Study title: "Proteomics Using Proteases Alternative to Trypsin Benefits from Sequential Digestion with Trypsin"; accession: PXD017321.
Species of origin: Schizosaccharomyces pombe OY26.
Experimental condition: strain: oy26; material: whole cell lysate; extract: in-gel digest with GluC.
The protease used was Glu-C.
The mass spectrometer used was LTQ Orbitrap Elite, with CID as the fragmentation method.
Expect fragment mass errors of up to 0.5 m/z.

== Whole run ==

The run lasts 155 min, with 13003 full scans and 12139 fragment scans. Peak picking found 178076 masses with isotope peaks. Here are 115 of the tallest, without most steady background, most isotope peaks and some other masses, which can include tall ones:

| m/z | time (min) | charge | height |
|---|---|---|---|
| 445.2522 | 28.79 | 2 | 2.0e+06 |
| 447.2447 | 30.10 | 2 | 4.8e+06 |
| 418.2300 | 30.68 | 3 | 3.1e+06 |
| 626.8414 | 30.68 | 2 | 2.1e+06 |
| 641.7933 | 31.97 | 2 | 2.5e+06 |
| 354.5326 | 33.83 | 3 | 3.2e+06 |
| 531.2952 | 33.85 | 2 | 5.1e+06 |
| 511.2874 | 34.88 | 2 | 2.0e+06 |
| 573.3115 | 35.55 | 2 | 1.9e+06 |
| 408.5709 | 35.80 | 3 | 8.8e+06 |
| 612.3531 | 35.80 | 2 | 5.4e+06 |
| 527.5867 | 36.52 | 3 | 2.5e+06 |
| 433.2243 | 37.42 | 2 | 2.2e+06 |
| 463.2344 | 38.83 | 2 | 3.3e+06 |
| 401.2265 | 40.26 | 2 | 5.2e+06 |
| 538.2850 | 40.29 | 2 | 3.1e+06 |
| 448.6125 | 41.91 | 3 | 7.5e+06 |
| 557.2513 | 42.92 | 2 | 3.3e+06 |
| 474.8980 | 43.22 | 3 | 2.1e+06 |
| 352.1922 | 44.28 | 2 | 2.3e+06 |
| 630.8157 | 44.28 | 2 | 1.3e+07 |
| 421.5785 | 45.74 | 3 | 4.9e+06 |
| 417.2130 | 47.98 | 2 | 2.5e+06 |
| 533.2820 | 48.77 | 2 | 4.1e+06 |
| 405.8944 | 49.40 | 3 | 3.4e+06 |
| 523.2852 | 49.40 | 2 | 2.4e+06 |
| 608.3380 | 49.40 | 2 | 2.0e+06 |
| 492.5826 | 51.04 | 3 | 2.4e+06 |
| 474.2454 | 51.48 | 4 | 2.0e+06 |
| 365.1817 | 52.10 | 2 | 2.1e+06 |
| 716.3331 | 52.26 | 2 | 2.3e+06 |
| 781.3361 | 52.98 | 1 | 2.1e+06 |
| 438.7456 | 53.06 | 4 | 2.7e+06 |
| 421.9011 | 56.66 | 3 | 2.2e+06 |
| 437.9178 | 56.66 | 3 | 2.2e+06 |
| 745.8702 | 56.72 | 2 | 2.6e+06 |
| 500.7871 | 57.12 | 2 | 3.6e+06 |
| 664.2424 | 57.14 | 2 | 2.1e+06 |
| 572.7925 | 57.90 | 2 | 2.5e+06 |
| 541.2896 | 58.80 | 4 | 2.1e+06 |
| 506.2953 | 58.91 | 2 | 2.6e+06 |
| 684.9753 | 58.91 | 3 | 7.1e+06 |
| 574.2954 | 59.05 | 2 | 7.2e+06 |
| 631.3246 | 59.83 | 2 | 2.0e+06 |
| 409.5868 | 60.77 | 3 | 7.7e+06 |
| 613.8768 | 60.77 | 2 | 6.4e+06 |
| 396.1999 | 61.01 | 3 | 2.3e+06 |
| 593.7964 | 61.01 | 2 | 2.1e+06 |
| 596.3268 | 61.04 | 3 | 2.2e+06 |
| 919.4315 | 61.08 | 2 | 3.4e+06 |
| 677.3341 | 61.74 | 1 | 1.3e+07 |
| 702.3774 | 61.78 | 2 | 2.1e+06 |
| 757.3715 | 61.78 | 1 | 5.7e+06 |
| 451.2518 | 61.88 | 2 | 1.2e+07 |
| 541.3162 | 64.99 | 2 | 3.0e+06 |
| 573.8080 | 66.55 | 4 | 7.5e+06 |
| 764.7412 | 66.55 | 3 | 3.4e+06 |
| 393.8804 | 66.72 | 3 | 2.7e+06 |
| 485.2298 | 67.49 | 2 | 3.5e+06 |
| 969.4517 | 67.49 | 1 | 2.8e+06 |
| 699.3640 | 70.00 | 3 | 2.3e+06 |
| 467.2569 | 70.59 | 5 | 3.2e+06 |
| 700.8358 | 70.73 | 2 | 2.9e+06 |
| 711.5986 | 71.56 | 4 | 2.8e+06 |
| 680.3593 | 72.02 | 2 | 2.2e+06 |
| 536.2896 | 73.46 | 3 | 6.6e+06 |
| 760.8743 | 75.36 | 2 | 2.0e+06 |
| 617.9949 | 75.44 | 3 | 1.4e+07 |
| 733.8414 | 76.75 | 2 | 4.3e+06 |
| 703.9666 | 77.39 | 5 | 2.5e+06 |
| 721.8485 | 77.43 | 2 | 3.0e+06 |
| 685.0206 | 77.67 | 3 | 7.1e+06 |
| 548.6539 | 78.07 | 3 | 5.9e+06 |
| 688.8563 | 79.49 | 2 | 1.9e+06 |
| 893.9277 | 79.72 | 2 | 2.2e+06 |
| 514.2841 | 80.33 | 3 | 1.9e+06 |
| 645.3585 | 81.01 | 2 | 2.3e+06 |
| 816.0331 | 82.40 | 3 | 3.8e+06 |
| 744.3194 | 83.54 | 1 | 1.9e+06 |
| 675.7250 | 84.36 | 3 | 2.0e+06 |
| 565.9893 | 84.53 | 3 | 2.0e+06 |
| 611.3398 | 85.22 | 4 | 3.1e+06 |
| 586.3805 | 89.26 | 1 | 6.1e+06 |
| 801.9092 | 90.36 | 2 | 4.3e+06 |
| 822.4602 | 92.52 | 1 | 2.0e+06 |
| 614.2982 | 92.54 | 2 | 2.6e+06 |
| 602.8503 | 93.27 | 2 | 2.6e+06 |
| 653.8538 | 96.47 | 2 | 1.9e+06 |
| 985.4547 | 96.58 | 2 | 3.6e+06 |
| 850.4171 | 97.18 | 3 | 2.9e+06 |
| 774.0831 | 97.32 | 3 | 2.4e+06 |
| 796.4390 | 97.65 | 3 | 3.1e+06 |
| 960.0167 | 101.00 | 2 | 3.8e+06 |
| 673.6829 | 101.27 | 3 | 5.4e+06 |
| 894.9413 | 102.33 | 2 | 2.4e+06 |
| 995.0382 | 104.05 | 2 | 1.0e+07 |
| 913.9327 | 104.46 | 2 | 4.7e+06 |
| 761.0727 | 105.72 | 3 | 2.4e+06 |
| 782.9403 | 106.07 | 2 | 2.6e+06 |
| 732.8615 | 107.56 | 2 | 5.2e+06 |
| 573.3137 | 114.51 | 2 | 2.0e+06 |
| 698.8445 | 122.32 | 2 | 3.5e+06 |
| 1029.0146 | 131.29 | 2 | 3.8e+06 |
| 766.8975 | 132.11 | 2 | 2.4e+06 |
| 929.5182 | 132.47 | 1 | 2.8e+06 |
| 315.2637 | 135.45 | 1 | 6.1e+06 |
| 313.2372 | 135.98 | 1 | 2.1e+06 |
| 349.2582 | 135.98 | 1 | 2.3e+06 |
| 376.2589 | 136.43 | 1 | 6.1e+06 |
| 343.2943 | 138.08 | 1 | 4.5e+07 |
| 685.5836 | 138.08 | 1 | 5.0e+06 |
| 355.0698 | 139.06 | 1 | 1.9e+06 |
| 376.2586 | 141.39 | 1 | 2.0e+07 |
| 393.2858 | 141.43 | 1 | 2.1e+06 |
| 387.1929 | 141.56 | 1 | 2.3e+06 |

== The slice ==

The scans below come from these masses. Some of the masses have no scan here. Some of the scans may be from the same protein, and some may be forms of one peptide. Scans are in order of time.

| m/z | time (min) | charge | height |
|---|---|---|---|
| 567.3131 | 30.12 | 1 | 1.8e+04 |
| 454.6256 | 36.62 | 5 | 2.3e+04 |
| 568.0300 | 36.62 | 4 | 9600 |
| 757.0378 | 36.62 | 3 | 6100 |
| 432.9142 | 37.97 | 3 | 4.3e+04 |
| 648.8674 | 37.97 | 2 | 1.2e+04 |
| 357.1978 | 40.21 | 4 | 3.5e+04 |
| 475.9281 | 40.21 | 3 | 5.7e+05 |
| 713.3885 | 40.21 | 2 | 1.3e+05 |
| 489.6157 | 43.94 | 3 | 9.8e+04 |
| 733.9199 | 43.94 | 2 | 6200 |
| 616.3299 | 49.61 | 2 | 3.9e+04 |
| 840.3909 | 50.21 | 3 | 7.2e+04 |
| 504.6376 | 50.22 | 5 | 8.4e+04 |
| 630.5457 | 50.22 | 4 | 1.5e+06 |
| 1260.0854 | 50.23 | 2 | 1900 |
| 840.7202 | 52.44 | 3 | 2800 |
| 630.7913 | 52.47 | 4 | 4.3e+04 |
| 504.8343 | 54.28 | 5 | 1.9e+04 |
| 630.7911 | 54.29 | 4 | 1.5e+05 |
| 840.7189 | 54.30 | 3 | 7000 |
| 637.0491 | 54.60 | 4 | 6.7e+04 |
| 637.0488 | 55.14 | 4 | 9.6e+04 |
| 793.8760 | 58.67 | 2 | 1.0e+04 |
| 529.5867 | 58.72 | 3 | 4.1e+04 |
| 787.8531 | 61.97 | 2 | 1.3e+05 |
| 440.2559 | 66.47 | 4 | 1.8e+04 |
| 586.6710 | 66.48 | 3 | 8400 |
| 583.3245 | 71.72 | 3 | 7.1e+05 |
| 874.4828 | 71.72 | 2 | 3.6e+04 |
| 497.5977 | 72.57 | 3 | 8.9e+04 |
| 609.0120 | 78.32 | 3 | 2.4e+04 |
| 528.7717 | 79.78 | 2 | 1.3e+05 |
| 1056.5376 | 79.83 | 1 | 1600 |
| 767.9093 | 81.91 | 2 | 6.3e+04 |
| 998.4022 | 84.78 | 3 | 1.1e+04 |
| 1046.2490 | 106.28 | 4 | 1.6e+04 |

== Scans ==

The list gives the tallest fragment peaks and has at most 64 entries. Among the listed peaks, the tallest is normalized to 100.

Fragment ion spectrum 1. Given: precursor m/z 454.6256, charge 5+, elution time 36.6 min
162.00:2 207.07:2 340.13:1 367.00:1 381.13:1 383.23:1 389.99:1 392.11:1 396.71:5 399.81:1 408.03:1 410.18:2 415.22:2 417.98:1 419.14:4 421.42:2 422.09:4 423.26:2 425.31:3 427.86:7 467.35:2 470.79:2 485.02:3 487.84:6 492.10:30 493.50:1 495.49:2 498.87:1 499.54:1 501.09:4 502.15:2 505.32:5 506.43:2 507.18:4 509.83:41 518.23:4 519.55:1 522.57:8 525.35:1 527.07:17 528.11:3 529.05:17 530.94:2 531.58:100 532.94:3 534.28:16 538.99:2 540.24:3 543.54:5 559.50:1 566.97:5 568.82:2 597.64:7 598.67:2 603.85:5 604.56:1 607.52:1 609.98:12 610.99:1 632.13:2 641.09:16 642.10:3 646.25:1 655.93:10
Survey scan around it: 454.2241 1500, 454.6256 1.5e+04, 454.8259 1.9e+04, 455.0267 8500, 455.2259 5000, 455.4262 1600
Peptide call: FSAHEDSSKSGSTRAKTRMSV
Reliability: 90%
Protein: Eukaryotic translation initiation factor 4E-1 (tif451, P78954)
Fragment annotation:
| m/z | ion |
|---|---|
| 492.10 | y4 |
| 641.09 | y12²⁺ |
| 609.98 | y17³⁺ |
| 207.07 | a2 |

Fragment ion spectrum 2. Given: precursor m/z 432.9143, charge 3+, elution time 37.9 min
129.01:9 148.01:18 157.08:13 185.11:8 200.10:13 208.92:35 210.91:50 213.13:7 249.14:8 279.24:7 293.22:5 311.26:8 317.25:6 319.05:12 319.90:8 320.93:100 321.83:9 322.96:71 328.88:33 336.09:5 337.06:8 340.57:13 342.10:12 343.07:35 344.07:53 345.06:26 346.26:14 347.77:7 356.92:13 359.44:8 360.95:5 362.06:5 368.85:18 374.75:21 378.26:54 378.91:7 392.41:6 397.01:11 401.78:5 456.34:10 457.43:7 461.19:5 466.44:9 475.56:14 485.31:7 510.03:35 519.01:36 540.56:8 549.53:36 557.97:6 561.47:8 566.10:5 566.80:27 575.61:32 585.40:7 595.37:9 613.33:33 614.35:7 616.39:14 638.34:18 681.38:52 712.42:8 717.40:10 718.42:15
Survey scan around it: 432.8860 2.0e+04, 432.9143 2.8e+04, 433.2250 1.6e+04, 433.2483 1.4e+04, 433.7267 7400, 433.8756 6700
Peptide call: AKGKSIVGAHSLE
Reliability: 99%
Protein: 6-phosphogluconate dehydrogenase, decarboxylating (SPBC660.16, P78812)
Fragment annotation:
| m/z | ion |
|---|---|
| 148.01 | y1 |
| 485.31 | y4 |
| 712.42 | y7 |
| 356.92 | y7²⁺ |
| 549.53 | y11²⁺ |
| 200.10 | b2 |
| 129.01 | b3²⁺ |
| 585.40 | b6 |
| 293.22 | b6²⁺ |
| 343.07 | b7²⁺ |
| 475.56 | b10²⁺ |
| 519.01 | b11²⁺ |
| 575.61 | b12²⁺ |
| 466.44 | b10-H2O²⁺ |
| 510.03 | b11-H2O²⁺ |
| 613.33 | y6 or y12²⁺ |

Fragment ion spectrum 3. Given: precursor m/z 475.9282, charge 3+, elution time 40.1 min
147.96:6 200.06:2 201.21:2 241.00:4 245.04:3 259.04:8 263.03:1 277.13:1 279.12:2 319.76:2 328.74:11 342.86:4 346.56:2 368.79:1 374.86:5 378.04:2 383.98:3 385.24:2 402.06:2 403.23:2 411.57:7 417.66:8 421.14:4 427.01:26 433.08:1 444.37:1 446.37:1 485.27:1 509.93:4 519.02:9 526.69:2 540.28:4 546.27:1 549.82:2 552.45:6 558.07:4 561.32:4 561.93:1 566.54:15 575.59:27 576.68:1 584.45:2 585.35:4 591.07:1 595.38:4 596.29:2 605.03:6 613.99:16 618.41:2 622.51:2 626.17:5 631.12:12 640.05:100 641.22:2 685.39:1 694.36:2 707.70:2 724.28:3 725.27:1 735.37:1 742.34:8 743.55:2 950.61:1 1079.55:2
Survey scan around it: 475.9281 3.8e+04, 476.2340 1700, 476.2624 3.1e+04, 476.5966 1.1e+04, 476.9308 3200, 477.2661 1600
Compared with scan 2, this peptide measures about 129.04 Da heavier. The peaks in common include scan 2's b2, b7²⁺, b11²⁺, b12²⁺ and y1. Shifted by that mass, divided by the ion's charge: scan 2's y7²⁺ to 421.14 (y8²⁺ here).
Peptide call: AKGKSIVGAHSLEE
Reliability: 99%
Protein: 6-phosphogluconate dehydrogenase, decarboxylating (SPBC660.16, P78812)
Fragment annotation:
| m/z | ion |
|---|---|
| 147.96 | y1 |
| 742.34 | y7 |
| 421.14 | y8²⁺ |
| 200.06 | b2 |
| 385.24 | b4 |
| 342.86 | b7²⁺ |
| 519.02 | b11²⁺ |
| 575.59 | b12²⁺ |
| 640.05 | b13²⁺ |
| 427.01 | b13³⁺ |
| 259.04 | y2-H2O |
| 509.93 | b11-H2O²⁺ |
| 566.54 | b12-H2O²⁺ |
| 631.12 | b13-H2O²⁺ |
| 613.99 | y12²⁺ or y5 |

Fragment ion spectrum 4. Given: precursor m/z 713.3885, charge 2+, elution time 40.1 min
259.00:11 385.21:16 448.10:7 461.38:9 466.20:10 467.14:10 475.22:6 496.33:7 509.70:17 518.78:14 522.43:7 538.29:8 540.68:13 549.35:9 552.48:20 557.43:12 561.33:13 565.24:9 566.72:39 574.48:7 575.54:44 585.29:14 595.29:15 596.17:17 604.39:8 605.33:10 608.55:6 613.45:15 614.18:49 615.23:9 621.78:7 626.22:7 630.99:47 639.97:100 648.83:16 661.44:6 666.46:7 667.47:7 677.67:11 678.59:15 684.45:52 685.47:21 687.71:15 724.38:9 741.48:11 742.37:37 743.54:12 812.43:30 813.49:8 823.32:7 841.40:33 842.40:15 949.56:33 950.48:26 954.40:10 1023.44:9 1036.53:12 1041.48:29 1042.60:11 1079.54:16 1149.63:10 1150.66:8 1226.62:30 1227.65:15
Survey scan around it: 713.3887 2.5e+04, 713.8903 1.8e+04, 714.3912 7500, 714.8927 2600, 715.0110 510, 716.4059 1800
Same neutral mass as scan 3, in a different charge state and at about the same time. Shared peaks include that scan's b4, b11²⁺, b12²⁺, b13²⁺ and y7.
Peptide call: AKGKSIVGAHSLEE
Reliability: 99%
Protein: 6-phosphogluconate dehydrogenase, decarboxylating (SPBC660.16, P78812)
Fragment annotation:
| m/z | ion |
|---|---|
| 614.18 | y5 |
| 742.37 | y7 |
| 841.40 | y8 |
| 954.40 | y9 |
| 1041.48 | y10 |
| 1226.62 | y12 |
| 385.21 | b4 |
| 684.45 | b7 |
| 741.48 | b8 |
| 812.43 | b9 |
| 949.56 | b10 |
| 475.22 | b10²⁺ |
| 1036.53 | b11 |
| 518.78 | b11²⁺ |
| 1149.63 | b12 |
| 575.54 | b12²⁺ |
| 639.97 | b13²⁺ |
| 823.32 | y8-H2O |
| 666.46 | b7-H2O |
| 724.38 | b8-NH3 |
| 557.43 | a6 |
| 585.29 | b6 or y11²⁺ |
| 615.23 | y5 isotope |
| 685.47 | b7 isotope |
| 743.54 | y7 isotope |
| 813.49 | b9 isotope |
| 842.40 | y8 isotope |
| 950.48 | b10 isotope |
| 1042.60 | y10 isotope |
| 1150.66 | b12 isotope |
| 1227.65 | y12 isotope |

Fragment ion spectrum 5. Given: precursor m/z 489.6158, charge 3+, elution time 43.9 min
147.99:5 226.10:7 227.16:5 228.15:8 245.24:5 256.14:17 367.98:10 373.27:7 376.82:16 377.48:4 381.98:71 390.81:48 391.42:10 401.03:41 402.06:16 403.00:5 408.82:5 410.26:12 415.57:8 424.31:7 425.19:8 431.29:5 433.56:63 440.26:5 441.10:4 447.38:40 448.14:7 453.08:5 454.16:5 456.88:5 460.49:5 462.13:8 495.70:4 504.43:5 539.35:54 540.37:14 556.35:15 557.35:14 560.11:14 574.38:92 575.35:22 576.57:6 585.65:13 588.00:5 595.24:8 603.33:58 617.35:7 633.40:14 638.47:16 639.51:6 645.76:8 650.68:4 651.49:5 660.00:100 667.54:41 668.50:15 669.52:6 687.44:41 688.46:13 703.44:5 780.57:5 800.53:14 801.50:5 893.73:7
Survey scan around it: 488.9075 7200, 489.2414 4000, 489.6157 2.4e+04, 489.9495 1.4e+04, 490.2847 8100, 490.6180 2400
Peptide call: RVPGEKILPKSNE
Reliability: 99%
Protein: Probable methionine--tRNA ligase, cytoplasmic (rar1, Q9UUF2)
Fragment annotation:
| m/z | ion |
|---|---|
| 574.38 | y5 |
| 687.44 | y6 |
| 800.53 | y7 |
| 401.03 | y7²⁺ |
| 256.14 | b2 |
| 410.26 | b4 |
| 539.35 | b5 |
| 667.54 | b6 |
| 780.57 | b7 |
| 390.81 | b7²⁺ |
| 893.73 | b8 |
| 447.38 | b8²⁺ |
| 560.11 | b10²⁺ |
| 603.33 | b11²⁺ |
| 245.24 | y2-NH3 |
| 556.35 | y5-H2O |
| 381.98 | b7-H2O²⁺ |
| 651.49 | b12-H2O²⁺ |
| 228.15 | a2 |
| 540.37 | b5 isotope |
| 575.35 | y5 isotope |
| 668.50 | b6 isotope |
| 688.46 | y6 isotope |
| 801.50 | y7 isotope |

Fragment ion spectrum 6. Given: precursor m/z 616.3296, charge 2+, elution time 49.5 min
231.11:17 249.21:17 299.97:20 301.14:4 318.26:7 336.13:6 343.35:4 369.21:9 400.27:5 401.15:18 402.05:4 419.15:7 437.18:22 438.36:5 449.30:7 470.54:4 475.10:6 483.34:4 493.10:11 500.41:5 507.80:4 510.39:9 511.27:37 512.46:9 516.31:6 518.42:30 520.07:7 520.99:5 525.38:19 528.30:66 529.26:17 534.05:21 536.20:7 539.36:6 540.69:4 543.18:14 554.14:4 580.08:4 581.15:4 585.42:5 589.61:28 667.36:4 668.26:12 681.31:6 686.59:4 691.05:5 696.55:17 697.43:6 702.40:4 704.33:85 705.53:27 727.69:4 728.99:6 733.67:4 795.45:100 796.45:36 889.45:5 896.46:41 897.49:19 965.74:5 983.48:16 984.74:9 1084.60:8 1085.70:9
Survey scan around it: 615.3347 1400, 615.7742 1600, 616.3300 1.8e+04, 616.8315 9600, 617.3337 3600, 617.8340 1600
Peptide call: KTLGQPAVTSTE
Reliability: 99%
Protein: Probable methionine--tRNA ligase, cytoplasmic (rar1, Q9UUF2)
Fragment annotation:
| m/z | ion |
|---|---|
| 249.21 | y2 |
| 336.13 | y3 |
| 437.18 | y4 |
| 536.20 | y5 |
| 704.33 | y7 |
| 889.45 | y9 |
| 343.35 | b3 |
| 400.27 | b4 |
| 528.30 | b5 |
| 795.45 | b8 |
| 896.46 | b9 |
| 983.48 | b10 |
| 1084.60 | b11 |
| 231.11 | y2-H2O |
| 419.15 | y4-H2O |
| 510.39 | b5-H2O |
| 511.27 | b5-NH3 |
| 500.41 | a5 |
| 438.36 | y4 isotope |
| 512.46 | b5-NH3 isotope |
| 529.26 | b5 isotope |
| 796.45 | b8 isotope |
| 897.49 | b9 isotope |

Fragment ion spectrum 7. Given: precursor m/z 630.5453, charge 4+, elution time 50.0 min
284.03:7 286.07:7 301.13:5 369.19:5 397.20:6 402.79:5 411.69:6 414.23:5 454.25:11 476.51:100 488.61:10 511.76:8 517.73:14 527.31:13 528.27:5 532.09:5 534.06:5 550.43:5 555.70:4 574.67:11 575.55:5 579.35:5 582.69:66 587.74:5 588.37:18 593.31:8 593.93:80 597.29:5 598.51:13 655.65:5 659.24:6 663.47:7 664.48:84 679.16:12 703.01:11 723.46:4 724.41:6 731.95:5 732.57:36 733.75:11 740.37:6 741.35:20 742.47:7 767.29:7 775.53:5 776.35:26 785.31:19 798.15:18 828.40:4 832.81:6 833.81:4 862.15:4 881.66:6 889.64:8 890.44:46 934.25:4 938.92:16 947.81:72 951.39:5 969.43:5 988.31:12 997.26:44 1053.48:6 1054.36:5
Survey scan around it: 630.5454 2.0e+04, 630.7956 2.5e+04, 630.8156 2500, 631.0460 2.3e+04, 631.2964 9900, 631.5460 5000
Peptide call: KGDIIVDGGNSHYPDTTRRC(+57.02)EE
Reliability: 99%
Protein: 6-phosphogluconate dehydrogenase, decarboxylating (SPBC660.16, P78812)
Fragment annotation:
| m/z | ion |
|---|---|
| 593.31 | y4 |
| 582.69 | y9²⁺ |
| 732.57 | y11²⁺ |
| 488.61 | y11³⁺ |
| 832.81 | y13²⁺ |
| 574.67 | y14³⁺ |
| 889.64 | y15²⁺ |
| 593.93 | y15³⁺ |
| 947.81 | y16²⁺ |
| 997.26 | y17²⁺ |
| 1053.48 | y18²⁺ |
| 703.01 | y18³⁺ |
| 301.13 | b3 |
| 414.23 | b4 |
| 527.31 | b5 |
| 741.35 | b7 |
| 969.43 | b10 |
| 597.29 | b12²⁺ |
| 679.16 | b13²⁺ |
| 785.31 | b15²⁺ |
| 284.03 | b3-NH3 |
| 397.20 | b4-NH3 |
| 588.37 | b12-H2O²⁺ |
| 517.73 | y12³⁺ or b15-H2O³⁺ |
| 798.15 | b8 or y21³⁺ |
| 528.27 | b5 isotope |
| 742.47 | b7 isotope |

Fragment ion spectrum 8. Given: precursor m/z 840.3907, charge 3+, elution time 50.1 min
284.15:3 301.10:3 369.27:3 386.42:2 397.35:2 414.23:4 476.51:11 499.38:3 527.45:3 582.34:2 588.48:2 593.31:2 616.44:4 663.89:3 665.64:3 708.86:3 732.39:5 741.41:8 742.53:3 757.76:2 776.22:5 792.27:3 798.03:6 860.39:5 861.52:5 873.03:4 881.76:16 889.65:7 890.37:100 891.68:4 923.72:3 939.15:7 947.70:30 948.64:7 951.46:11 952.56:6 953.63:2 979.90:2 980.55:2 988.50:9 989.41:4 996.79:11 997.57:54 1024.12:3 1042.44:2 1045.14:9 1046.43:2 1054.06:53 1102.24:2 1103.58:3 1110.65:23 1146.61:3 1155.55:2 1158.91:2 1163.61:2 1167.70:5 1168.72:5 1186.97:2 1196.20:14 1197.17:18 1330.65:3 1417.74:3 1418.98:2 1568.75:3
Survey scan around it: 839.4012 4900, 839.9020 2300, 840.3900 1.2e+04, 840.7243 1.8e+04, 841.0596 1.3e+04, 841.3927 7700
The same neutral mass as scan 7, in a different charge state and at about the same time. Shared peaks include scan 7's b3, b4, b5, b7, y4, y9²⁺, y16²⁺ and y17²⁺.
Peptide call: KGDIIVDGGNSHYPDTTRRC(+57.02)EE
Reliability: 99%
Protein: 6-phosphogluconate dehydrogenase, decarboxylating (SPBC660.16, P78812)
Fragment annotation:
| m/z | ion |
|---|---|
| 593.31 | y4 |
| 951.46 | y7 |
| 1163.61 | y9 |
| 582.34 | y9²⁺ |
| 663.89 | y10²⁺ |
| 861.52 | y14²⁺ |
| 890.37 | y15²⁺ |
| 947.70 | y16²⁺ |
| 996.79 | y17²⁺ |
| 1167.70 | y20²⁺ |
| 1196.20 | y21²⁺ |
| 301.10 | b3 |
| 414.23 | b4 |
| 527.45 | b5 |
| 741.41 | b7 |
| 1568.75 | b15 |
| 881.76 | y15-NH3²⁺ |
| 284.15 | b3-NH3 |
| 476.51 | y7²⁺ or b10-H2O²⁺ |
| 742.53 | b7 isotope |

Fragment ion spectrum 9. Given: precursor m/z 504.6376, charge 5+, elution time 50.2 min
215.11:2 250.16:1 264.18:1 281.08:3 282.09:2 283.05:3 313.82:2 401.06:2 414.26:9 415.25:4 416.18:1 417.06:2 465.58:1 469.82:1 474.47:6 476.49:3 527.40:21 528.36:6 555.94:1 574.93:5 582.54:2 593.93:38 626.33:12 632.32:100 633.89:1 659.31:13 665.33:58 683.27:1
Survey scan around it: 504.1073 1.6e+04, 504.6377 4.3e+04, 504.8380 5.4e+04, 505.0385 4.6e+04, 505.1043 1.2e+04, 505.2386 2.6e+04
The same neutral mass as scan 7, at another charge and at about the same time. Recurring here: scan 7's b4, b5, y9²⁺, y14³⁺ and y15³⁺.
Peptide call: KGDIIVDGGNSHYPDTTRRC(+57.02)EE
Reliability: 90%
Protein: 6-phosphogluconate dehydrogenase, decarboxylating (SPBC660.16, P78812)
Fragment annotation:
| m/z | ion |
|---|---|
| 582.54 | y9²⁺ |
| 574.93 | y14³⁺ |
| 593.93 | y15³⁺ |
| 632.32 | y16³⁺ |
| 665.33 | y17³⁺ |
| 414.26 | b4 |
| 527.40 | b5 |
| 626.33 | b6 |
| 283.05 | b3-H2O |
| 659.31 | y17-H2O³⁺ or y17-NH3³⁺ |
| 528.36 | b5 isotope |

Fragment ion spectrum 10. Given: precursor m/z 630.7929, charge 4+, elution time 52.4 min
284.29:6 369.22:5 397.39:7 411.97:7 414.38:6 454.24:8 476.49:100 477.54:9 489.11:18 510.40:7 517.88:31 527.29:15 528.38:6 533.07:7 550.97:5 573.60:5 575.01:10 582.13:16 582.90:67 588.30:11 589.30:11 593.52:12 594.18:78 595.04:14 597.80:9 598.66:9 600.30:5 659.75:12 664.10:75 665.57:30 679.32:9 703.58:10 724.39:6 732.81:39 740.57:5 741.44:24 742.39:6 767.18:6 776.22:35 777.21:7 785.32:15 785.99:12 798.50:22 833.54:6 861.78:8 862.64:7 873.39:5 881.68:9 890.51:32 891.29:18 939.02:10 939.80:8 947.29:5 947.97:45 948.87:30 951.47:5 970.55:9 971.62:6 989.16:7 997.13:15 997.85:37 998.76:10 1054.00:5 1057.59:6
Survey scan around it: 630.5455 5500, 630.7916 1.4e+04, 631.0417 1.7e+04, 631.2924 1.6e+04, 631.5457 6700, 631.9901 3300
Against scan 7, the neutral mass is about 0.99 Da heavier. Recurring here: scan 7's b5, b7, b13²⁺, b15²⁺, y4, y11²⁺, y15³⁺ and y16²⁺.
Peptide call: KGDIIVDGGN(+0.98)SHYPDTTRRC(+57.02)EE
Reliability: 85%
Protein: 6-phosphogluconate dehydrogenase, decarboxylating (SPBC660.16, P78812)
Fragment annotation:
| m/z | ion |
|---|---|
| 593.52 | y4 |
| 951.47 | y7 |
| 476.49 | y7²⁺ |
| 664.10 | y10²⁺ |
| 732.81 | y11²⁺ |
| 776.22 | y12²⁺ |
| 517.88 | y12³⁺ |
| 890.51 | y15²⁺ |
| 594.18 | y15³⁺ |
| 947.97 | y16²⁺ |
| 997.85 | y17²⁺ |
| 665.57 | y17³⁺ |
| 1054.00 | y18²⁺ |
| 414.38 | b4 |
| 527.29 | b5 |
| 741.44 | b7 |
| 798.50 | b8 |
| 970.55 | b10 |
| 1057.59 | b11 |
| 597.80 | b12²⁺ |
| 679.32 | b13²⁺ |
| 785.32 | b15²⁺ |
| 939.02 | y16-H2O²⁺ |
| 510.40 | b5-NH3 |
| 724.39 | b7-NH3 |
| 528.38 | b5 isotope |
| 742.39 | b7 isotope |
| 971.62 | b10 isotope |

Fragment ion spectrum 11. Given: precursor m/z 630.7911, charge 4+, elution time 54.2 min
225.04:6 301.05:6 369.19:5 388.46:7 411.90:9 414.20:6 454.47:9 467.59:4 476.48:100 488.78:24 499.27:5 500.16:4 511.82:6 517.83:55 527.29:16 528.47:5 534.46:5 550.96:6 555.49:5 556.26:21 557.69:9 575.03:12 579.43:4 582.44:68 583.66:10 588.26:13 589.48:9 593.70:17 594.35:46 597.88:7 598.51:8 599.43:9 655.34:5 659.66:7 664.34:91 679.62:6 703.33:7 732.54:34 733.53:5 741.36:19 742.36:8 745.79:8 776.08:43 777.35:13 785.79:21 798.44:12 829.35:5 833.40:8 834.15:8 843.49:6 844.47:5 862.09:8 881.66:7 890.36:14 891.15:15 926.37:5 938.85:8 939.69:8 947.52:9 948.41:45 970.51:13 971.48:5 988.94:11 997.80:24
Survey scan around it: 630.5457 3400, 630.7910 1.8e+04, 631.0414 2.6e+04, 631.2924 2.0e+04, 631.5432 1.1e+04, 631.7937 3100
Same precursor as scan 10, but 2 min later. Recurring here: scan 10's b12²⁺, y7²⁺, y11²⁺, y12²⁺, y12³⁺, y15²⁺, y15³⁺ and y17²⁺.
Peptide call: KGDIIVDGGN(+0.98)SHYPDTTRRC(+57.02)EE
Reliability: 85%
Protein: 6-phosphogluconate dehydrogenase, decarboxylating (SPBC660.16, P78812)
Fragment annotation:
| m/z | ion |
|---|---|
| 476.48 | y7²⁺ |
| 582.44 | y9²⁺ |
| 732.54 | y11²⁺ |
| 488.78 | y11³⁺ |
| 776.08 | y12²⁺ |
| 517.83 | y12³⁺ |
| 556.26 | y13³⁺ |
| 862.09 | y14²⁺ |
| 575.03 | y14³⁺ |
| 890.36 | y15²⁺ |
| 594.35 | y15³⁺ |
| 997.80 | y17²⁺ |
| 301.05 | b3 |
| 414.20 | b4 |
| 527.29 | b5 |
| 741.36 | b7 |
| 798.44 | b8 |
| 970.51 | b10 |
| 597.88 | b12²⁺ |
| 557.69 | b16³⁺ |
| 785.79 | b15²⁺ or b21-H2O³⁺ |
| 528.47 | b5 isotope |
| 742.36 | b7 isotope |
| 971.48 | b10 isotope |

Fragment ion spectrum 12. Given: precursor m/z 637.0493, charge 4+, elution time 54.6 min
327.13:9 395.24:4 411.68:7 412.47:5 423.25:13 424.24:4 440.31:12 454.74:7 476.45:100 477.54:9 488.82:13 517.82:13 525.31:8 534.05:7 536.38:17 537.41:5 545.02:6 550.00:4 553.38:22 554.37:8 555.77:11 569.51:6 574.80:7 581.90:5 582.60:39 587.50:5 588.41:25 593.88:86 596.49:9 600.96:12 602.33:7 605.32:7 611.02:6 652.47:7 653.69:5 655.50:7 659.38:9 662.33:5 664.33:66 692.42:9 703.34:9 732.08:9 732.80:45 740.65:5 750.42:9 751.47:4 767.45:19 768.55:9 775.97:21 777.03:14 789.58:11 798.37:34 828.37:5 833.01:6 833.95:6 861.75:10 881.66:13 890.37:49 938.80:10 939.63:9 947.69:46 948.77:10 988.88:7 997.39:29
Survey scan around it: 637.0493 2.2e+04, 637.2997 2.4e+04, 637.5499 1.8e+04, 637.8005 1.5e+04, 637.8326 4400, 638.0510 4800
Relative to scan 7, this peptide measures about 26.02 Da heavier. Recurring here: scan 7's y9²⁺, y11²⁺, y11³⁺, y13²⁺, y15³⁺, y16²⁺ and y17²⁺. Moved by the same mass, divided by the ion's charge: scan 7's b3 to 327.13, b4 to 440.31, b5 to 553.38, b7 to 767.45, b15²⁺ to 798.37.
Peptide call: (+26.02)-KGDIIVDGGNSHYPDTTRRC(+57.02)EE
Reliability: 75%
Protein: 6-phosphogluconate dehydrogenase, decarboxylating (SPBC660.16, P78812), if the peptide is right
Fragment annotation:
| m/z | ion |
|---|---|
| 476.45 | y7²⁺ |
| 582.60 | y9²⁺ |
| 732.80 | y11²⁺ |
| 488.82 | y11³⁺ |
| 775.97 | y12²⁺ |
| 517.82 | y12³⁺ |
| 833.01 | y13²⁺ |
| 555.77 | y13³⁺ |
| 861.75 | y14²⁺ |
| 890.37 | y15²⁺ |
| 593.88 | y15³⁺ |
| 947.69 | y16²⁺ |
| 997.39 | y17²⁺ |
| 327.13 | b3 |
| 440.31 | b4 |
| 553.38 | b5 |
| 652.47 | b6 |
| 767.45 | b7 |
| 798.37 | b15²⁺ |
| 423.25 | b4-NH3 |
| 536.38 | b5-NH3 |
| 750.42 | b7-NH3 |
| 424.24 | b4-NH3 isotope |
| 537.41 | b5-NH3 isotope |
| 554.37 | b5 isotope |
| 751.47 | b7-NH3 isotope |
| 768.55 | b7 isotope |

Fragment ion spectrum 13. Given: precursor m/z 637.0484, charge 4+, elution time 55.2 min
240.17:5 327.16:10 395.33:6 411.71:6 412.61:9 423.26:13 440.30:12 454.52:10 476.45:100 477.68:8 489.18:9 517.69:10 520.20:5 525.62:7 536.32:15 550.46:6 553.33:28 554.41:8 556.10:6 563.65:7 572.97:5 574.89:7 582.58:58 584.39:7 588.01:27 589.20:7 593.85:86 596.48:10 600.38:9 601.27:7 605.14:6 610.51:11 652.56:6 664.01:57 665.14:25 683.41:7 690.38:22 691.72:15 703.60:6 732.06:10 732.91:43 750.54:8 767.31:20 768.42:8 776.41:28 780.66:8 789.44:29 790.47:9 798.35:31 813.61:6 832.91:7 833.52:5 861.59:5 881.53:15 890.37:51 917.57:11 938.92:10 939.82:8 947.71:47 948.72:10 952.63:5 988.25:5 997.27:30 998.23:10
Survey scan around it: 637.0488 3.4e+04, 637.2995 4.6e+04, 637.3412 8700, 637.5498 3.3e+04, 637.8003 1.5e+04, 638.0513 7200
Relative to scan 7, this peptide measures about 26.01 Da heavier. Shared peaks include that scan's y9²⁺, y13²⁺, y15³⁺, y16²⁺ and y17²⁺. Moved by the same mass, divided by the ion's charge: scan 7's b3 to 327.16, b4 to 440.30, b5 to 553.33, b12²⁺ to 610.51, b13²⁺ to 691.72.
Peptide call: (+26.02)-KGDIIVDGGNSHYPDTTRRC(+57.02)EE
Reliability: 80%
Protein: 6-phosphogluconate dehydrogenase, decarboxylating (SPBC660.16, P78812), if the peptide is right
Fragment annotation:
| m/z | ion |
|---|---|
| 476.45 | y7²⁺ |
| 582.58 | y9²⁺ |
| 664.01 | y10²⁺ |
| 517.69 | y12³⁺ |
| 832.91 | y13²⁺ |
| 861.59 | y14²⁺ |
| 890.37 | y15²⁺ |
| 593.85 | y15³⁺ |
| 947.71 | y16²⁺ |
| 997.27 | y17²⁺ |
| 327.16 | b3 |
| 440.30 | b4 |
| 553.33 | b5 |
| 652.56 | b6 |
| 881.53 | b9 |
| 610.51 | b12²⁺ |
| 691.72 | b13²⁺ |
| 798.35 | b15²⁺ |
| 423.26 | b4-NH3 |
| 536.32 | b5-NH3 |
| 554.41 | b5 isotope |

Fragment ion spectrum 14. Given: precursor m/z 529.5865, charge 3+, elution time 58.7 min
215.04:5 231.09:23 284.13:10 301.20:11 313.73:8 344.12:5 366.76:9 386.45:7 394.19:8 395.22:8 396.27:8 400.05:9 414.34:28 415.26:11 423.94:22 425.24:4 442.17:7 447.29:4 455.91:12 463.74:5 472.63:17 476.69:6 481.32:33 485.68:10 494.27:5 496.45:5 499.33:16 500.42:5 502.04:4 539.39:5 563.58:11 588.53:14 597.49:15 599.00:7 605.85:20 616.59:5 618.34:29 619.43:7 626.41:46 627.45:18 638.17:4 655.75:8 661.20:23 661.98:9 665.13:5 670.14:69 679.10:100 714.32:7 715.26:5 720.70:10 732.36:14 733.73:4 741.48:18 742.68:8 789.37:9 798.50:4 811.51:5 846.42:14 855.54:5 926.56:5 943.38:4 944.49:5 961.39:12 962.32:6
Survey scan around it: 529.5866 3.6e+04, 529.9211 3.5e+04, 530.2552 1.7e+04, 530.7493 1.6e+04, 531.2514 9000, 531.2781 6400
Compared with scan 8, the neutral mass is about 932.41 Da lighter. Recurring here: that scan's b3, b4 and b7. Shifted by that mass, divided by the ion's charge: that scan's y9 to 231.09 (y2 here), y15²⁺ to 423.94 (y8²⁺ here), y16²⁺ to 481.32 (y9²⁺ here).
Peptide call: KGDIIVDGGNSHYPD
Reliability: 99%
Protein: 6-phosphogluconate dehydrogenase, decarboxylating (SPBC660.16, P78812)
Fragment annotation:
| m/z | ion |
|---|---|
| 231.09 | y2 |
| 394.19 | y3 |
| 618.34 | y5 |
| 732.36 | y6 |
| 366.76 | y6²⁺ |
| 789.37 | y7 |
| 846.42 | y8 |
| 423.94 | y8²⁺ |
| 961.39 | y9 |
| 481.32 | y9²⁺ |
| 301.20 | b3 |
| 414.34 | b4 |
| 626.41 | b6 |
| 313.73 | b6²⁺ |
| 741.48 | b7 |
| 798.50 | b8 |
| 400.05 | b8²⁺ |
| 855.54 | b9 |
| 597.49 | b12²⁺ |
| 679.10 | b13²⁺ |
| 714.32 | y6-H2O |
| 943.38 | y9-H2O |
| 284.13 | b3-NH3 |
| 396.27 | b4-H2O |
| 588.53 | b12-H2O²⁺ |
| 670.14 | b13-H2O²⁺ |
| 485.68 | b10²⁺ or b14³⁺ |
| 619.43 | y5 isotope |
| 627.45 | b6 isotope |
| 742.68 | b7 isotope |
| 962.32 | y9 isotope |

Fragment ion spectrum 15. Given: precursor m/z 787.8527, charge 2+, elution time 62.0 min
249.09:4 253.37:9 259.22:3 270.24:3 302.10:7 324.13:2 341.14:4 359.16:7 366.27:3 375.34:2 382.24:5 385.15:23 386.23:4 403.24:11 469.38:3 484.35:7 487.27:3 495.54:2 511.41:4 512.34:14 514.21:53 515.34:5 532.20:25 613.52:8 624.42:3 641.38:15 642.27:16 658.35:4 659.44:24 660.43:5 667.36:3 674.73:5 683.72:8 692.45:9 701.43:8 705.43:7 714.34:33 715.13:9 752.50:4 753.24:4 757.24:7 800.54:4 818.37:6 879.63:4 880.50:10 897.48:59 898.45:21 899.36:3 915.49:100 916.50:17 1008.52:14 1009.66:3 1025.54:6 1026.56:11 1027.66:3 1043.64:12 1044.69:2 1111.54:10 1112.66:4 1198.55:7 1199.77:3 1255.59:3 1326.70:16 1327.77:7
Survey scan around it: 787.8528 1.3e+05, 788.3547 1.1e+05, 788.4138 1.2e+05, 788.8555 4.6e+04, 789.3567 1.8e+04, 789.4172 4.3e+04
Peptide call: (+42.01)-MQTEQPPKESQTE
Reliability: 99%
Protein: Eukaryotic translation initiation factor 4E-1 (tif451, P78954)
Fragment annotation:
| m/z | ion |
|---|---|
| 249.09 | y2 |
| 818.37 | y7 |
| 915.49 | y8 |
| 1043.64 | y9 |
| 701.43 | y12²⁺ |
| 302.10 | b2 |
| 403.24 | b3 |
| 532.20 | b4 |
| 757.24 | b6 |
| 1111.54 | b9 |
| 1198.55 | b10 |
| 1326.70 | b11 |
| 714.34 | b12²⁺ |
| 359.16 | y3-H2O |
| 800.54 | y7-H2O |
| 897.48 | y8-H2O |
| 1025.54 | y9-H2O |
| 1026.56 | y9-NH3 |
| 1255.59 | y11-H2O |
| 692.45 | y12-H2O²⁺ |
| 385.15 | b3-H2O |
| 514.21 | b4-H2O |
| 642.27 | b5-H2O |
| 375.34 | a3 |
| 916.50 | y8 isotope |
| 1027.66 | y9-NH3 isotope |
| 1044.69 | y9 isotope |
| 1112.66 | b9 isotope |
| 1327.77 | b11 isotope |

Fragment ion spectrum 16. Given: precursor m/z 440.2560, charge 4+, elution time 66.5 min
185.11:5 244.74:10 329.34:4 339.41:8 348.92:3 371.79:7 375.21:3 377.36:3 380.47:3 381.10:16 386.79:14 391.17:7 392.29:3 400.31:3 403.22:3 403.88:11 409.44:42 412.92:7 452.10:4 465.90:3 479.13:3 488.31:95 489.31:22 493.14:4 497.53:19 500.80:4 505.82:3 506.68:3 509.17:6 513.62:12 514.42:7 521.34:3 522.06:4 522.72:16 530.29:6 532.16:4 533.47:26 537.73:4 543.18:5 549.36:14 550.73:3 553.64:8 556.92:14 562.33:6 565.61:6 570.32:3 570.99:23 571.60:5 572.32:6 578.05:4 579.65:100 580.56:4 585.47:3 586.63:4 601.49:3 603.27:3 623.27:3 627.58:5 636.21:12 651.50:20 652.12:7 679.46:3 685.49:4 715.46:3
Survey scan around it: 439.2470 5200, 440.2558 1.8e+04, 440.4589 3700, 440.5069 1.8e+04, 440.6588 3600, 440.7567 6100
Peptide call: IGTRFKQVLNLPRSE
Reliability: 99%
Protein: Eukaryotic translation initiation factor 4E-1 (tif451, P78954)
Fragment annotation:
| m/z | ion |
|---|---|
| 391.17 | y3 |
| 488.31 | y4 |
| 244.74 | y4²⁺ |
| 715.46 | y6 |
| 549.36 | y14³⁺ |
| 522.72 | b9²⁺ |
| 579.65 | b10²⁺ |
| 386.79 | b10³⁺ |
| 636.21 | b11²⁺ |
| 489.31 | y4 isotope |

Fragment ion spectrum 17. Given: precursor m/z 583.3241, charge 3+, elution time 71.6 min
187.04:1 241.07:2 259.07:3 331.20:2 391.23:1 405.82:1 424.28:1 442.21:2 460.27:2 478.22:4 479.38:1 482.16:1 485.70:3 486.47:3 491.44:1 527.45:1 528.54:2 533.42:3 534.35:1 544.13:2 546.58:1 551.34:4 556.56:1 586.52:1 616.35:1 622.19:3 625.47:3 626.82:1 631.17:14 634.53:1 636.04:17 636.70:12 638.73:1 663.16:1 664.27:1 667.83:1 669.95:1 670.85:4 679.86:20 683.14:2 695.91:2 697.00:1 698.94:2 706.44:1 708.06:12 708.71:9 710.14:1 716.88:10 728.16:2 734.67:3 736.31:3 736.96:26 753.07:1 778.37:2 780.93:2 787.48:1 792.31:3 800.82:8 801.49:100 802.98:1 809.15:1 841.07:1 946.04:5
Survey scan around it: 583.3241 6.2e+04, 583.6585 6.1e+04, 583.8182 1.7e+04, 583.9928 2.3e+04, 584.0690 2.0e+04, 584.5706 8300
Peptide call: LAKKGILFVGSGVSGGEE
Reliability: 90%
Protein: 6-phosphogluconate dehydrogenase, decarboxylating (SPBC660.16, P78812)
Fragment annotation:
| m/z | ion |
|---|---|
| 478.22 | y5 |
| 636.04 | b13²⁺ |
| 679.86 | b14²⁺ |
| 708.06 | b15²⁺ |
| 736.31 | b16²⁺ |
| 800.82 | b17²⁺ |
| 259.07 | y2-H2O |
| 698.94 | b15-H2O²⁺ |
| 479.38 | y5 isotope |

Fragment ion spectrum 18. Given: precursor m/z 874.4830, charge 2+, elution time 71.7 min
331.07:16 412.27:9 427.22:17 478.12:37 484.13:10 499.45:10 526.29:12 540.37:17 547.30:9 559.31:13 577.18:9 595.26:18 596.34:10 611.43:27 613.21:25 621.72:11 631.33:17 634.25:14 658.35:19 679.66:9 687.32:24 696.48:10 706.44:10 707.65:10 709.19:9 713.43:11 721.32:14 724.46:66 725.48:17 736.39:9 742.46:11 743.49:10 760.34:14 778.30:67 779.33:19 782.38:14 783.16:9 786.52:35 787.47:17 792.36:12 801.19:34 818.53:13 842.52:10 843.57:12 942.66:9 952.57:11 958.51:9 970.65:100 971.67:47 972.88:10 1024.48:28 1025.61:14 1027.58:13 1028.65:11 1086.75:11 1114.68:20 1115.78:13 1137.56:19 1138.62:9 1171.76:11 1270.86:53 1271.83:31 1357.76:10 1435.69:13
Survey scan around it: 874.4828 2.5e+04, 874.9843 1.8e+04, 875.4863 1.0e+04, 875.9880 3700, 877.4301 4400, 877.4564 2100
Peptide call: LAKKGILFVGSGVSGGEE
Reliability: 99%
Protein: 6-phosphogluconate dehydrogenase, decarboxylating (SPBC660.16, P78812)
Fragment annotation:
| m/z | ion |
|---|---|
| 478.12 | y5 |
| 577.18 | y6 |
| 634.25 | y7 |
| 721.32 | y8 |
| 778.30 | y9 |
| 1024.48 | y11 |
| 1137.56 | y12 |
| 1435.69 | y15 |
| 782.38 | y16²⁺ |
| 611.43 | b6 |
| 724.46 | b7 |
| 970.65 | b9 |
| 1027.58 | b10 |
| 1114.68 | b11 |
| 1171.76 | b12 |
| 1270.86 | b13 |
| 1357.76 | b14 |
| 801.19 | b17²⁺ |
| 760.34 | y9-H2O |
| 706.44 | b7-H2O |
| 952.57 | b9-H2O |
| 696.48 | a7 |
| 843.57 | a8 |
| 942.66 | a9 |
| 1086.75 | a11 |
| 725.48 | b7 isotope |
| 779.33 | y9 isotope |
| 971.67 | b9 isotope |
| 1025.61 | y11 isotope |
| 1115.78 | b11 isotope |
| 1138.62 | y12 isotope |
| 1271.83 | b13 isotope |

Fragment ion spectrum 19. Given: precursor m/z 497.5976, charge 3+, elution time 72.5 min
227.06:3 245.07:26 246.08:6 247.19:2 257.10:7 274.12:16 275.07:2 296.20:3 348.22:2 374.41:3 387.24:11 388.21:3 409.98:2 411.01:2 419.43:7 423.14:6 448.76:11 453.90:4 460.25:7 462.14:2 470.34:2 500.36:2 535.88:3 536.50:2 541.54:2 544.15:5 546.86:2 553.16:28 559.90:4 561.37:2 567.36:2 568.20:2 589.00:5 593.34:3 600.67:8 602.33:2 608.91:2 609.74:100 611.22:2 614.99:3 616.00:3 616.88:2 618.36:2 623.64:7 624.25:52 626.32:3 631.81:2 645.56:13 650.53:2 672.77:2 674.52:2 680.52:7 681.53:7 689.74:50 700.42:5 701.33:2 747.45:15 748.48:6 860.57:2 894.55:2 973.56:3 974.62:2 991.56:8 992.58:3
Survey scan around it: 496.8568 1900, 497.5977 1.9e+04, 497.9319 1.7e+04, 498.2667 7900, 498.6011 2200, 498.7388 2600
Peptide call: LC(+57.02)LLPGHRIGEPE
Reliability: 99%
Protein: Probable methionine--tRNA ligase, cytoplasmic (rar1, Q9UUF2)
Fragment annotation:
| m/z | ion |
|---|---|
| 245.07 | y2 |
| 700.42 | y6 |
| 419.43 | y7²⁺ |
| 991.56 | y9 |
| 553.16 | y10²⁺ |
| 609.74 | y11²⁺ |
| 689.74 | y12²⁺ |
| 274.12 | b2 |
| 387.24 | b3 |
| 500.36 | b4 |
| 624.25 | b11²⁺ |
| 448.76 | b12³⁺ |
| 388.21 | b3 isotope |
| 701.33 | y6 isotope |
| 992.58 | y9 isotope |

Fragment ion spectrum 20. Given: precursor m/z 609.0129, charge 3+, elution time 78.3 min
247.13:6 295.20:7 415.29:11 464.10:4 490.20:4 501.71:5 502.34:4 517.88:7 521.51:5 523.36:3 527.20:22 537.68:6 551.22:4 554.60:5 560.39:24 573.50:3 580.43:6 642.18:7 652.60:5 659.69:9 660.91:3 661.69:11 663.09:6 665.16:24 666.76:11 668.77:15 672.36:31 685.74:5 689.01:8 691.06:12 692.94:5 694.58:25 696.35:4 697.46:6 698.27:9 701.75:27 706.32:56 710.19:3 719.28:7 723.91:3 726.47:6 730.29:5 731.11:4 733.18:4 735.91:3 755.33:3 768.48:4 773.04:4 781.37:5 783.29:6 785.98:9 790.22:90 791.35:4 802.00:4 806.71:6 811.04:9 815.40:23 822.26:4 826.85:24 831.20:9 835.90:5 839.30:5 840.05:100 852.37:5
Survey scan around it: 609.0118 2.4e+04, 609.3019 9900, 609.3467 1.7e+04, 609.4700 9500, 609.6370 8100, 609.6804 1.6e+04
Peptide call: TKHVFLSLDKLQPAVE
Reliability: 95%
Protein: Probable methionine--tRNA ligase, cytoplasmic (rar1, Q9UUF2)
Fragment annotation:
| m/z | ion |
|---|---|
| 247.13 | y2 |
| 415.29 | y4 |
| 726.47 | b6 |
| 706.32 | b12²⁺ |
| 790.22 | b14²⁺ |
| 560.39 | b15³⁺ |

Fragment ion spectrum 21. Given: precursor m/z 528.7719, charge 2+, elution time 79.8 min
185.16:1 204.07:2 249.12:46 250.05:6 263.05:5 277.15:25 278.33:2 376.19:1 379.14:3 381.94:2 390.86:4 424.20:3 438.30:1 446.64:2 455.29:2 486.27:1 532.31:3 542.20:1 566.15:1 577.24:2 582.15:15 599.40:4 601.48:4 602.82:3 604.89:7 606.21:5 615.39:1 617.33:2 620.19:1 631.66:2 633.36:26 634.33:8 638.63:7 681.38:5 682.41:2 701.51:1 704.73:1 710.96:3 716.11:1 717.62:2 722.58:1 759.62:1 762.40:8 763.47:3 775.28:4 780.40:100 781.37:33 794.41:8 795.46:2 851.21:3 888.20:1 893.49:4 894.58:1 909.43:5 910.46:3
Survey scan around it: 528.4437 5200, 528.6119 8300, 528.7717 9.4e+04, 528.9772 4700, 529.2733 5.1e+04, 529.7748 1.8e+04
Peptide call: YLFTRIDE
Reliability: 99%
Protein: Probable methionine--tRNA ligase, cytoplasmic (rar1, Q9UUF2)
Fragment annotation:
| m/z | ion |
|---|---|
| 263.05 | y2 |
| 376.19 | y3 |
| 532.31 | y4 |
| 633.36 | y5 |
| 780.40 | y6 |
| 390.86 | y6²⁺ |
| 893.49 | y7 |
| 277.15 | b2 |
| 424.20 | b3 |
| 681.38 | b5 |
| 794.41 | b6 |
| 909.43 | b7 |
| 762.40 | y6-H2O |
| 249.12 | a2 |
| 634.33 | y5 isotope |
| 682.41 | b5 isotope |
| 763.47 | y6-H2O isotope |
| 781.37 | y6 isotope |
| 795.46 | b6 isotope |
| 894.58 | y7 isotope |
| 910.46 | b7 isotope |

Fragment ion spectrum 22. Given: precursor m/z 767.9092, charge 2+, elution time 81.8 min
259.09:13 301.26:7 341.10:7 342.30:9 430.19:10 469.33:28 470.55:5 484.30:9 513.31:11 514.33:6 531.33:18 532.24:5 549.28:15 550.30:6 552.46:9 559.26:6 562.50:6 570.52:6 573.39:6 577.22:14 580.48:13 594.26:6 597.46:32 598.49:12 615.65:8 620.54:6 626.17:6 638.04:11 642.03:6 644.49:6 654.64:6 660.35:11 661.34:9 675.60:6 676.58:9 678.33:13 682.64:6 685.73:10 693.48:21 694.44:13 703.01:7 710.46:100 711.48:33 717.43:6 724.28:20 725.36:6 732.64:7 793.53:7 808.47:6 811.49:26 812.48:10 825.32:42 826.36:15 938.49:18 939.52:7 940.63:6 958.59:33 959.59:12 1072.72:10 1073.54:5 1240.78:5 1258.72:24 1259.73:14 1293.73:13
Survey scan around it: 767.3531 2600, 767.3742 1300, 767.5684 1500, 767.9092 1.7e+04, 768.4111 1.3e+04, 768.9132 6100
Peptide call: LQKNIITFNSVEE
Reliability: 99%
Protein: Eukaryotic translation initiation factor 4E-1 (tif451, P78954)
Fragment annotation:
| m/z | ion |
|---|---|
| 577.22 | y5 |
| 724.28 | y6 |
| 825.32 | y7 |
| 938.49 | y8 |
| 1293.73 | y11 |
| 484.30 | b4 |
| 597.46 | b5 |
| 710.46 | b6 |
| 811.49 | b7 |
| 958.59 | b8 |
| 1072.72 | b9 |
| 1258.72 | b11 |
| 259.09 | y2-H2O |
| 559.26 | y5-H2O |
| 808.47 | y7-NH3 |
| 693.48 | b6-NH3 |
| 793.53 | b7-H2O |
| 1240.78 | b11-H2O |
| 342.30 | a3 |
| 580.48 | b10²⁺ or b5-NH3 |
| 598.49 | b5 isotope |
| 711.48 | b6 isotope |
| 725.36 | y6 isotope |
| 812.48 | b7 isotope |
| 826.36 | y7 isotope |
| 939.52 | y8 isotope |
| 959.59 | b8 isotope |
| 1073.54 | b9 isotope |
| 1259.73 | b11 isotope |

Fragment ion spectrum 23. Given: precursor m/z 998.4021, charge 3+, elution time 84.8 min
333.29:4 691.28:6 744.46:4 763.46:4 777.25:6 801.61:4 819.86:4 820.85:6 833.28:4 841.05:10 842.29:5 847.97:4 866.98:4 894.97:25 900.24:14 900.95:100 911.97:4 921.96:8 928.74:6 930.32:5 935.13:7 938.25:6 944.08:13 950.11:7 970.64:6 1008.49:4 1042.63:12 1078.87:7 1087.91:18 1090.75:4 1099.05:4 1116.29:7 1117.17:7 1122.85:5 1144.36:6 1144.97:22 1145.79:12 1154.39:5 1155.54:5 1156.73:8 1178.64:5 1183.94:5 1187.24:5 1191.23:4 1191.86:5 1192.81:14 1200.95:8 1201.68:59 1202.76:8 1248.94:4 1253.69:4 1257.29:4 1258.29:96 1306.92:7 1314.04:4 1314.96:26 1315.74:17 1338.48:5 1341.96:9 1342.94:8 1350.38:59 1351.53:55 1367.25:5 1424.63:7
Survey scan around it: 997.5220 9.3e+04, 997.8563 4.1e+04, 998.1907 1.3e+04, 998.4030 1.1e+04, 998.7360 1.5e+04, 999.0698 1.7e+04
Peptide call: GTC(+57.02)PKC(+57.02)GYDDARGDQC(+57.02)DGC(+57.02)GGLLNAFE
Reliability: 99%
Protein: Probable methionine--tRNA ligase, cytoplasmic (rar1, Q9UUF2)
Fragment annotation:
| m/z | ion |
|---|---|
| 763.46 | y7 |
| 1154.39 | b10 |
| 691.28 | b12²⁺ |
| 777.25 | b14²⁺ |
| 841.05 | b15²⁺ |
| 1144.36 | b21²⁺ |
| 1200.95 | b22²⁺ |
| 1314.96 | b24²⁺ |
| 1350.38 | b25²⁺ |

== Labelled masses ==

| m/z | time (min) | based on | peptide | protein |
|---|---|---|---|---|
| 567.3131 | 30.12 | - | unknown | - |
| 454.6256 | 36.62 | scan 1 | FSAHEDSSKSGSTRAKTRMSV | tif451 |
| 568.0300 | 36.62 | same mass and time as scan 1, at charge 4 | FSAHEDSSKSGSTRAKTRMSV | tif451 |
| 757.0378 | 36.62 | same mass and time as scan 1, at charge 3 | FSAHEDSSKSGSTRAKTRMSV | tif451 |
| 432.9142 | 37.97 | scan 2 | AKGKSIVGAHSLE | SPBC660.16 |
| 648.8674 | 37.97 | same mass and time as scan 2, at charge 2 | AKGKSIVGAHSLE | SPBC660.16 |
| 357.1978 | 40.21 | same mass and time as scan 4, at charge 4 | AKGKSIVGAHSLEE | SPBC660.16 |
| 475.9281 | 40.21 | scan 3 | AKGKSIVGAHSLEE | SPBC660.16 |
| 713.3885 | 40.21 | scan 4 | AKGKSIVGAHSLEE | SPBC660.16 |
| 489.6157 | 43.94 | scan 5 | RVPGEKILPKSNE | rar1 |
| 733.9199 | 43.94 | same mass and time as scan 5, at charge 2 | RVPGEKILPKSNE | rar1 |
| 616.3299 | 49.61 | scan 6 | KTLGQPAVTSTE | rar1 |
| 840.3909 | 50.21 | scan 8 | KGDIIVDGGNSHYPDTTRRC(+57.02)EE | SPBC660.16 |
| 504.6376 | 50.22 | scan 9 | KGDIIVDGGNSHYPDTTRRC(+57.02)EE | SPBC660.16 |
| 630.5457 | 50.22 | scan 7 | KGDIIVDGGNSHYPDTTRRC(+57.02)EE | SPBC660.16 |
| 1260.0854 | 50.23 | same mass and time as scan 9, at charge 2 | KGDIIVDGGNSHYPDTTRRC(+57.02)EE | SPBC660.16 |
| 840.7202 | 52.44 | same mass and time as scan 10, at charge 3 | KGDIIVDGGN(+0.98)SHYPDTTRRC(+57.02)EE | SPBC660.16 |
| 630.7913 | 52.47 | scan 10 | KGDIIVDGGN(+0.98)SHYPDTTRRC(+57.02)EE | SPBC660.16 |
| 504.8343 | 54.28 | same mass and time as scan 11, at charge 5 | KGDIIVDGGN(+0.98)SHYPDTTRRC(+57.02)EE | SPBC660.16 |
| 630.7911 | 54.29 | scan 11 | KGDIIVDGGN(+0.98)SHYPDTTRRC(+57.02)EE | SPBC660.16 |
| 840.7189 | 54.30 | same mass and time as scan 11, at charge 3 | KGDIIVDGGN(+0.98)SHYPDTTRRC(+57.02)EE | SPBC660.16 |
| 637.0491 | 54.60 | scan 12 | (+26.02)-KGDIIVDGGNSHYPDTTRRC(+57.02)EE (uncertain) | SPBC660.16, if the peptide is right |
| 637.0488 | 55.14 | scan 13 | (+26.02)-KGDIIVDGGNSHYPDTTRRC(+57.02)EE (uncertain) | SPBC660.16, if the peptide is right |
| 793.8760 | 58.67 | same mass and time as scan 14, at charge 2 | KGDIIVDGGNSHYPD | SPBC660.16 |
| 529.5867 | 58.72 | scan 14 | KGDIIVDGGNSHYPD | SPBC660.16 |
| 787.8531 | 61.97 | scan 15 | (+42.01)-MQTEQPPKESQTE | tif451 |
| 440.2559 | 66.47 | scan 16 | IGTRFKQVLNLPRSE | tif451 |
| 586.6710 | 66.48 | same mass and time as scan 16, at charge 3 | IGTRFKQVLNLPRSE | tif451 |
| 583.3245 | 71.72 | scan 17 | LAKKGILFVGSGVSGGEE | SPBC660.16 |
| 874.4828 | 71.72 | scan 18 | LAKKGILFVGSGVSGGEE | SPBC660.16 |
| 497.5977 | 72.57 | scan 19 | LC(+57.02)LLPGHRIGEPE | rar1 |
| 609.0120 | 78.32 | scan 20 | TKHVFLSLDKLQPAVE | rar1 |
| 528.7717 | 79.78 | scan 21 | YLFTRIDE | rar1 |
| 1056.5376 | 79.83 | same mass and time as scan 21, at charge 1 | YLFTRIDE | rar1 |
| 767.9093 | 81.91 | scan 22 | LQKNIITFNSVEE | tif451 |
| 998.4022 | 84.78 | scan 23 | GTC(+57.02)PKC(+57.02)GYDDARGDQC(+57.02)DGC(+57.02)GGLLNAFE | rar1 |
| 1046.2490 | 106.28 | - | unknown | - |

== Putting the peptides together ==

- Scans 1, 15, 16 and 22: 4 peptides of Eukaryotic translation initiation factor 4E-1 (tif451, P78954). These scans cover residues 1-13, 61-73, 180-194 and 198-218 of its 218 residues.
- Scans 2, 3, 4, 7, 8, 9, 10, 11, 14, 17 and 18: 5 peptides of 6-phosphogluconate dehydrogenase, decarboxylating (SPBC660.16, P78812). These scans cover residues 50-63 and 97-136 of its 492 residues. Scans 12 and 13 may belong here too.
- Scans 5, 6, 19, 20, 21 and 23: 6 peptides of Probable methionine--tRNA ligase, cytoplasmic (rar1, Q9UUF2). These scans cover residues 178-189, 209-221, 361-387, 405-420 and 746-766 of its 782 residues.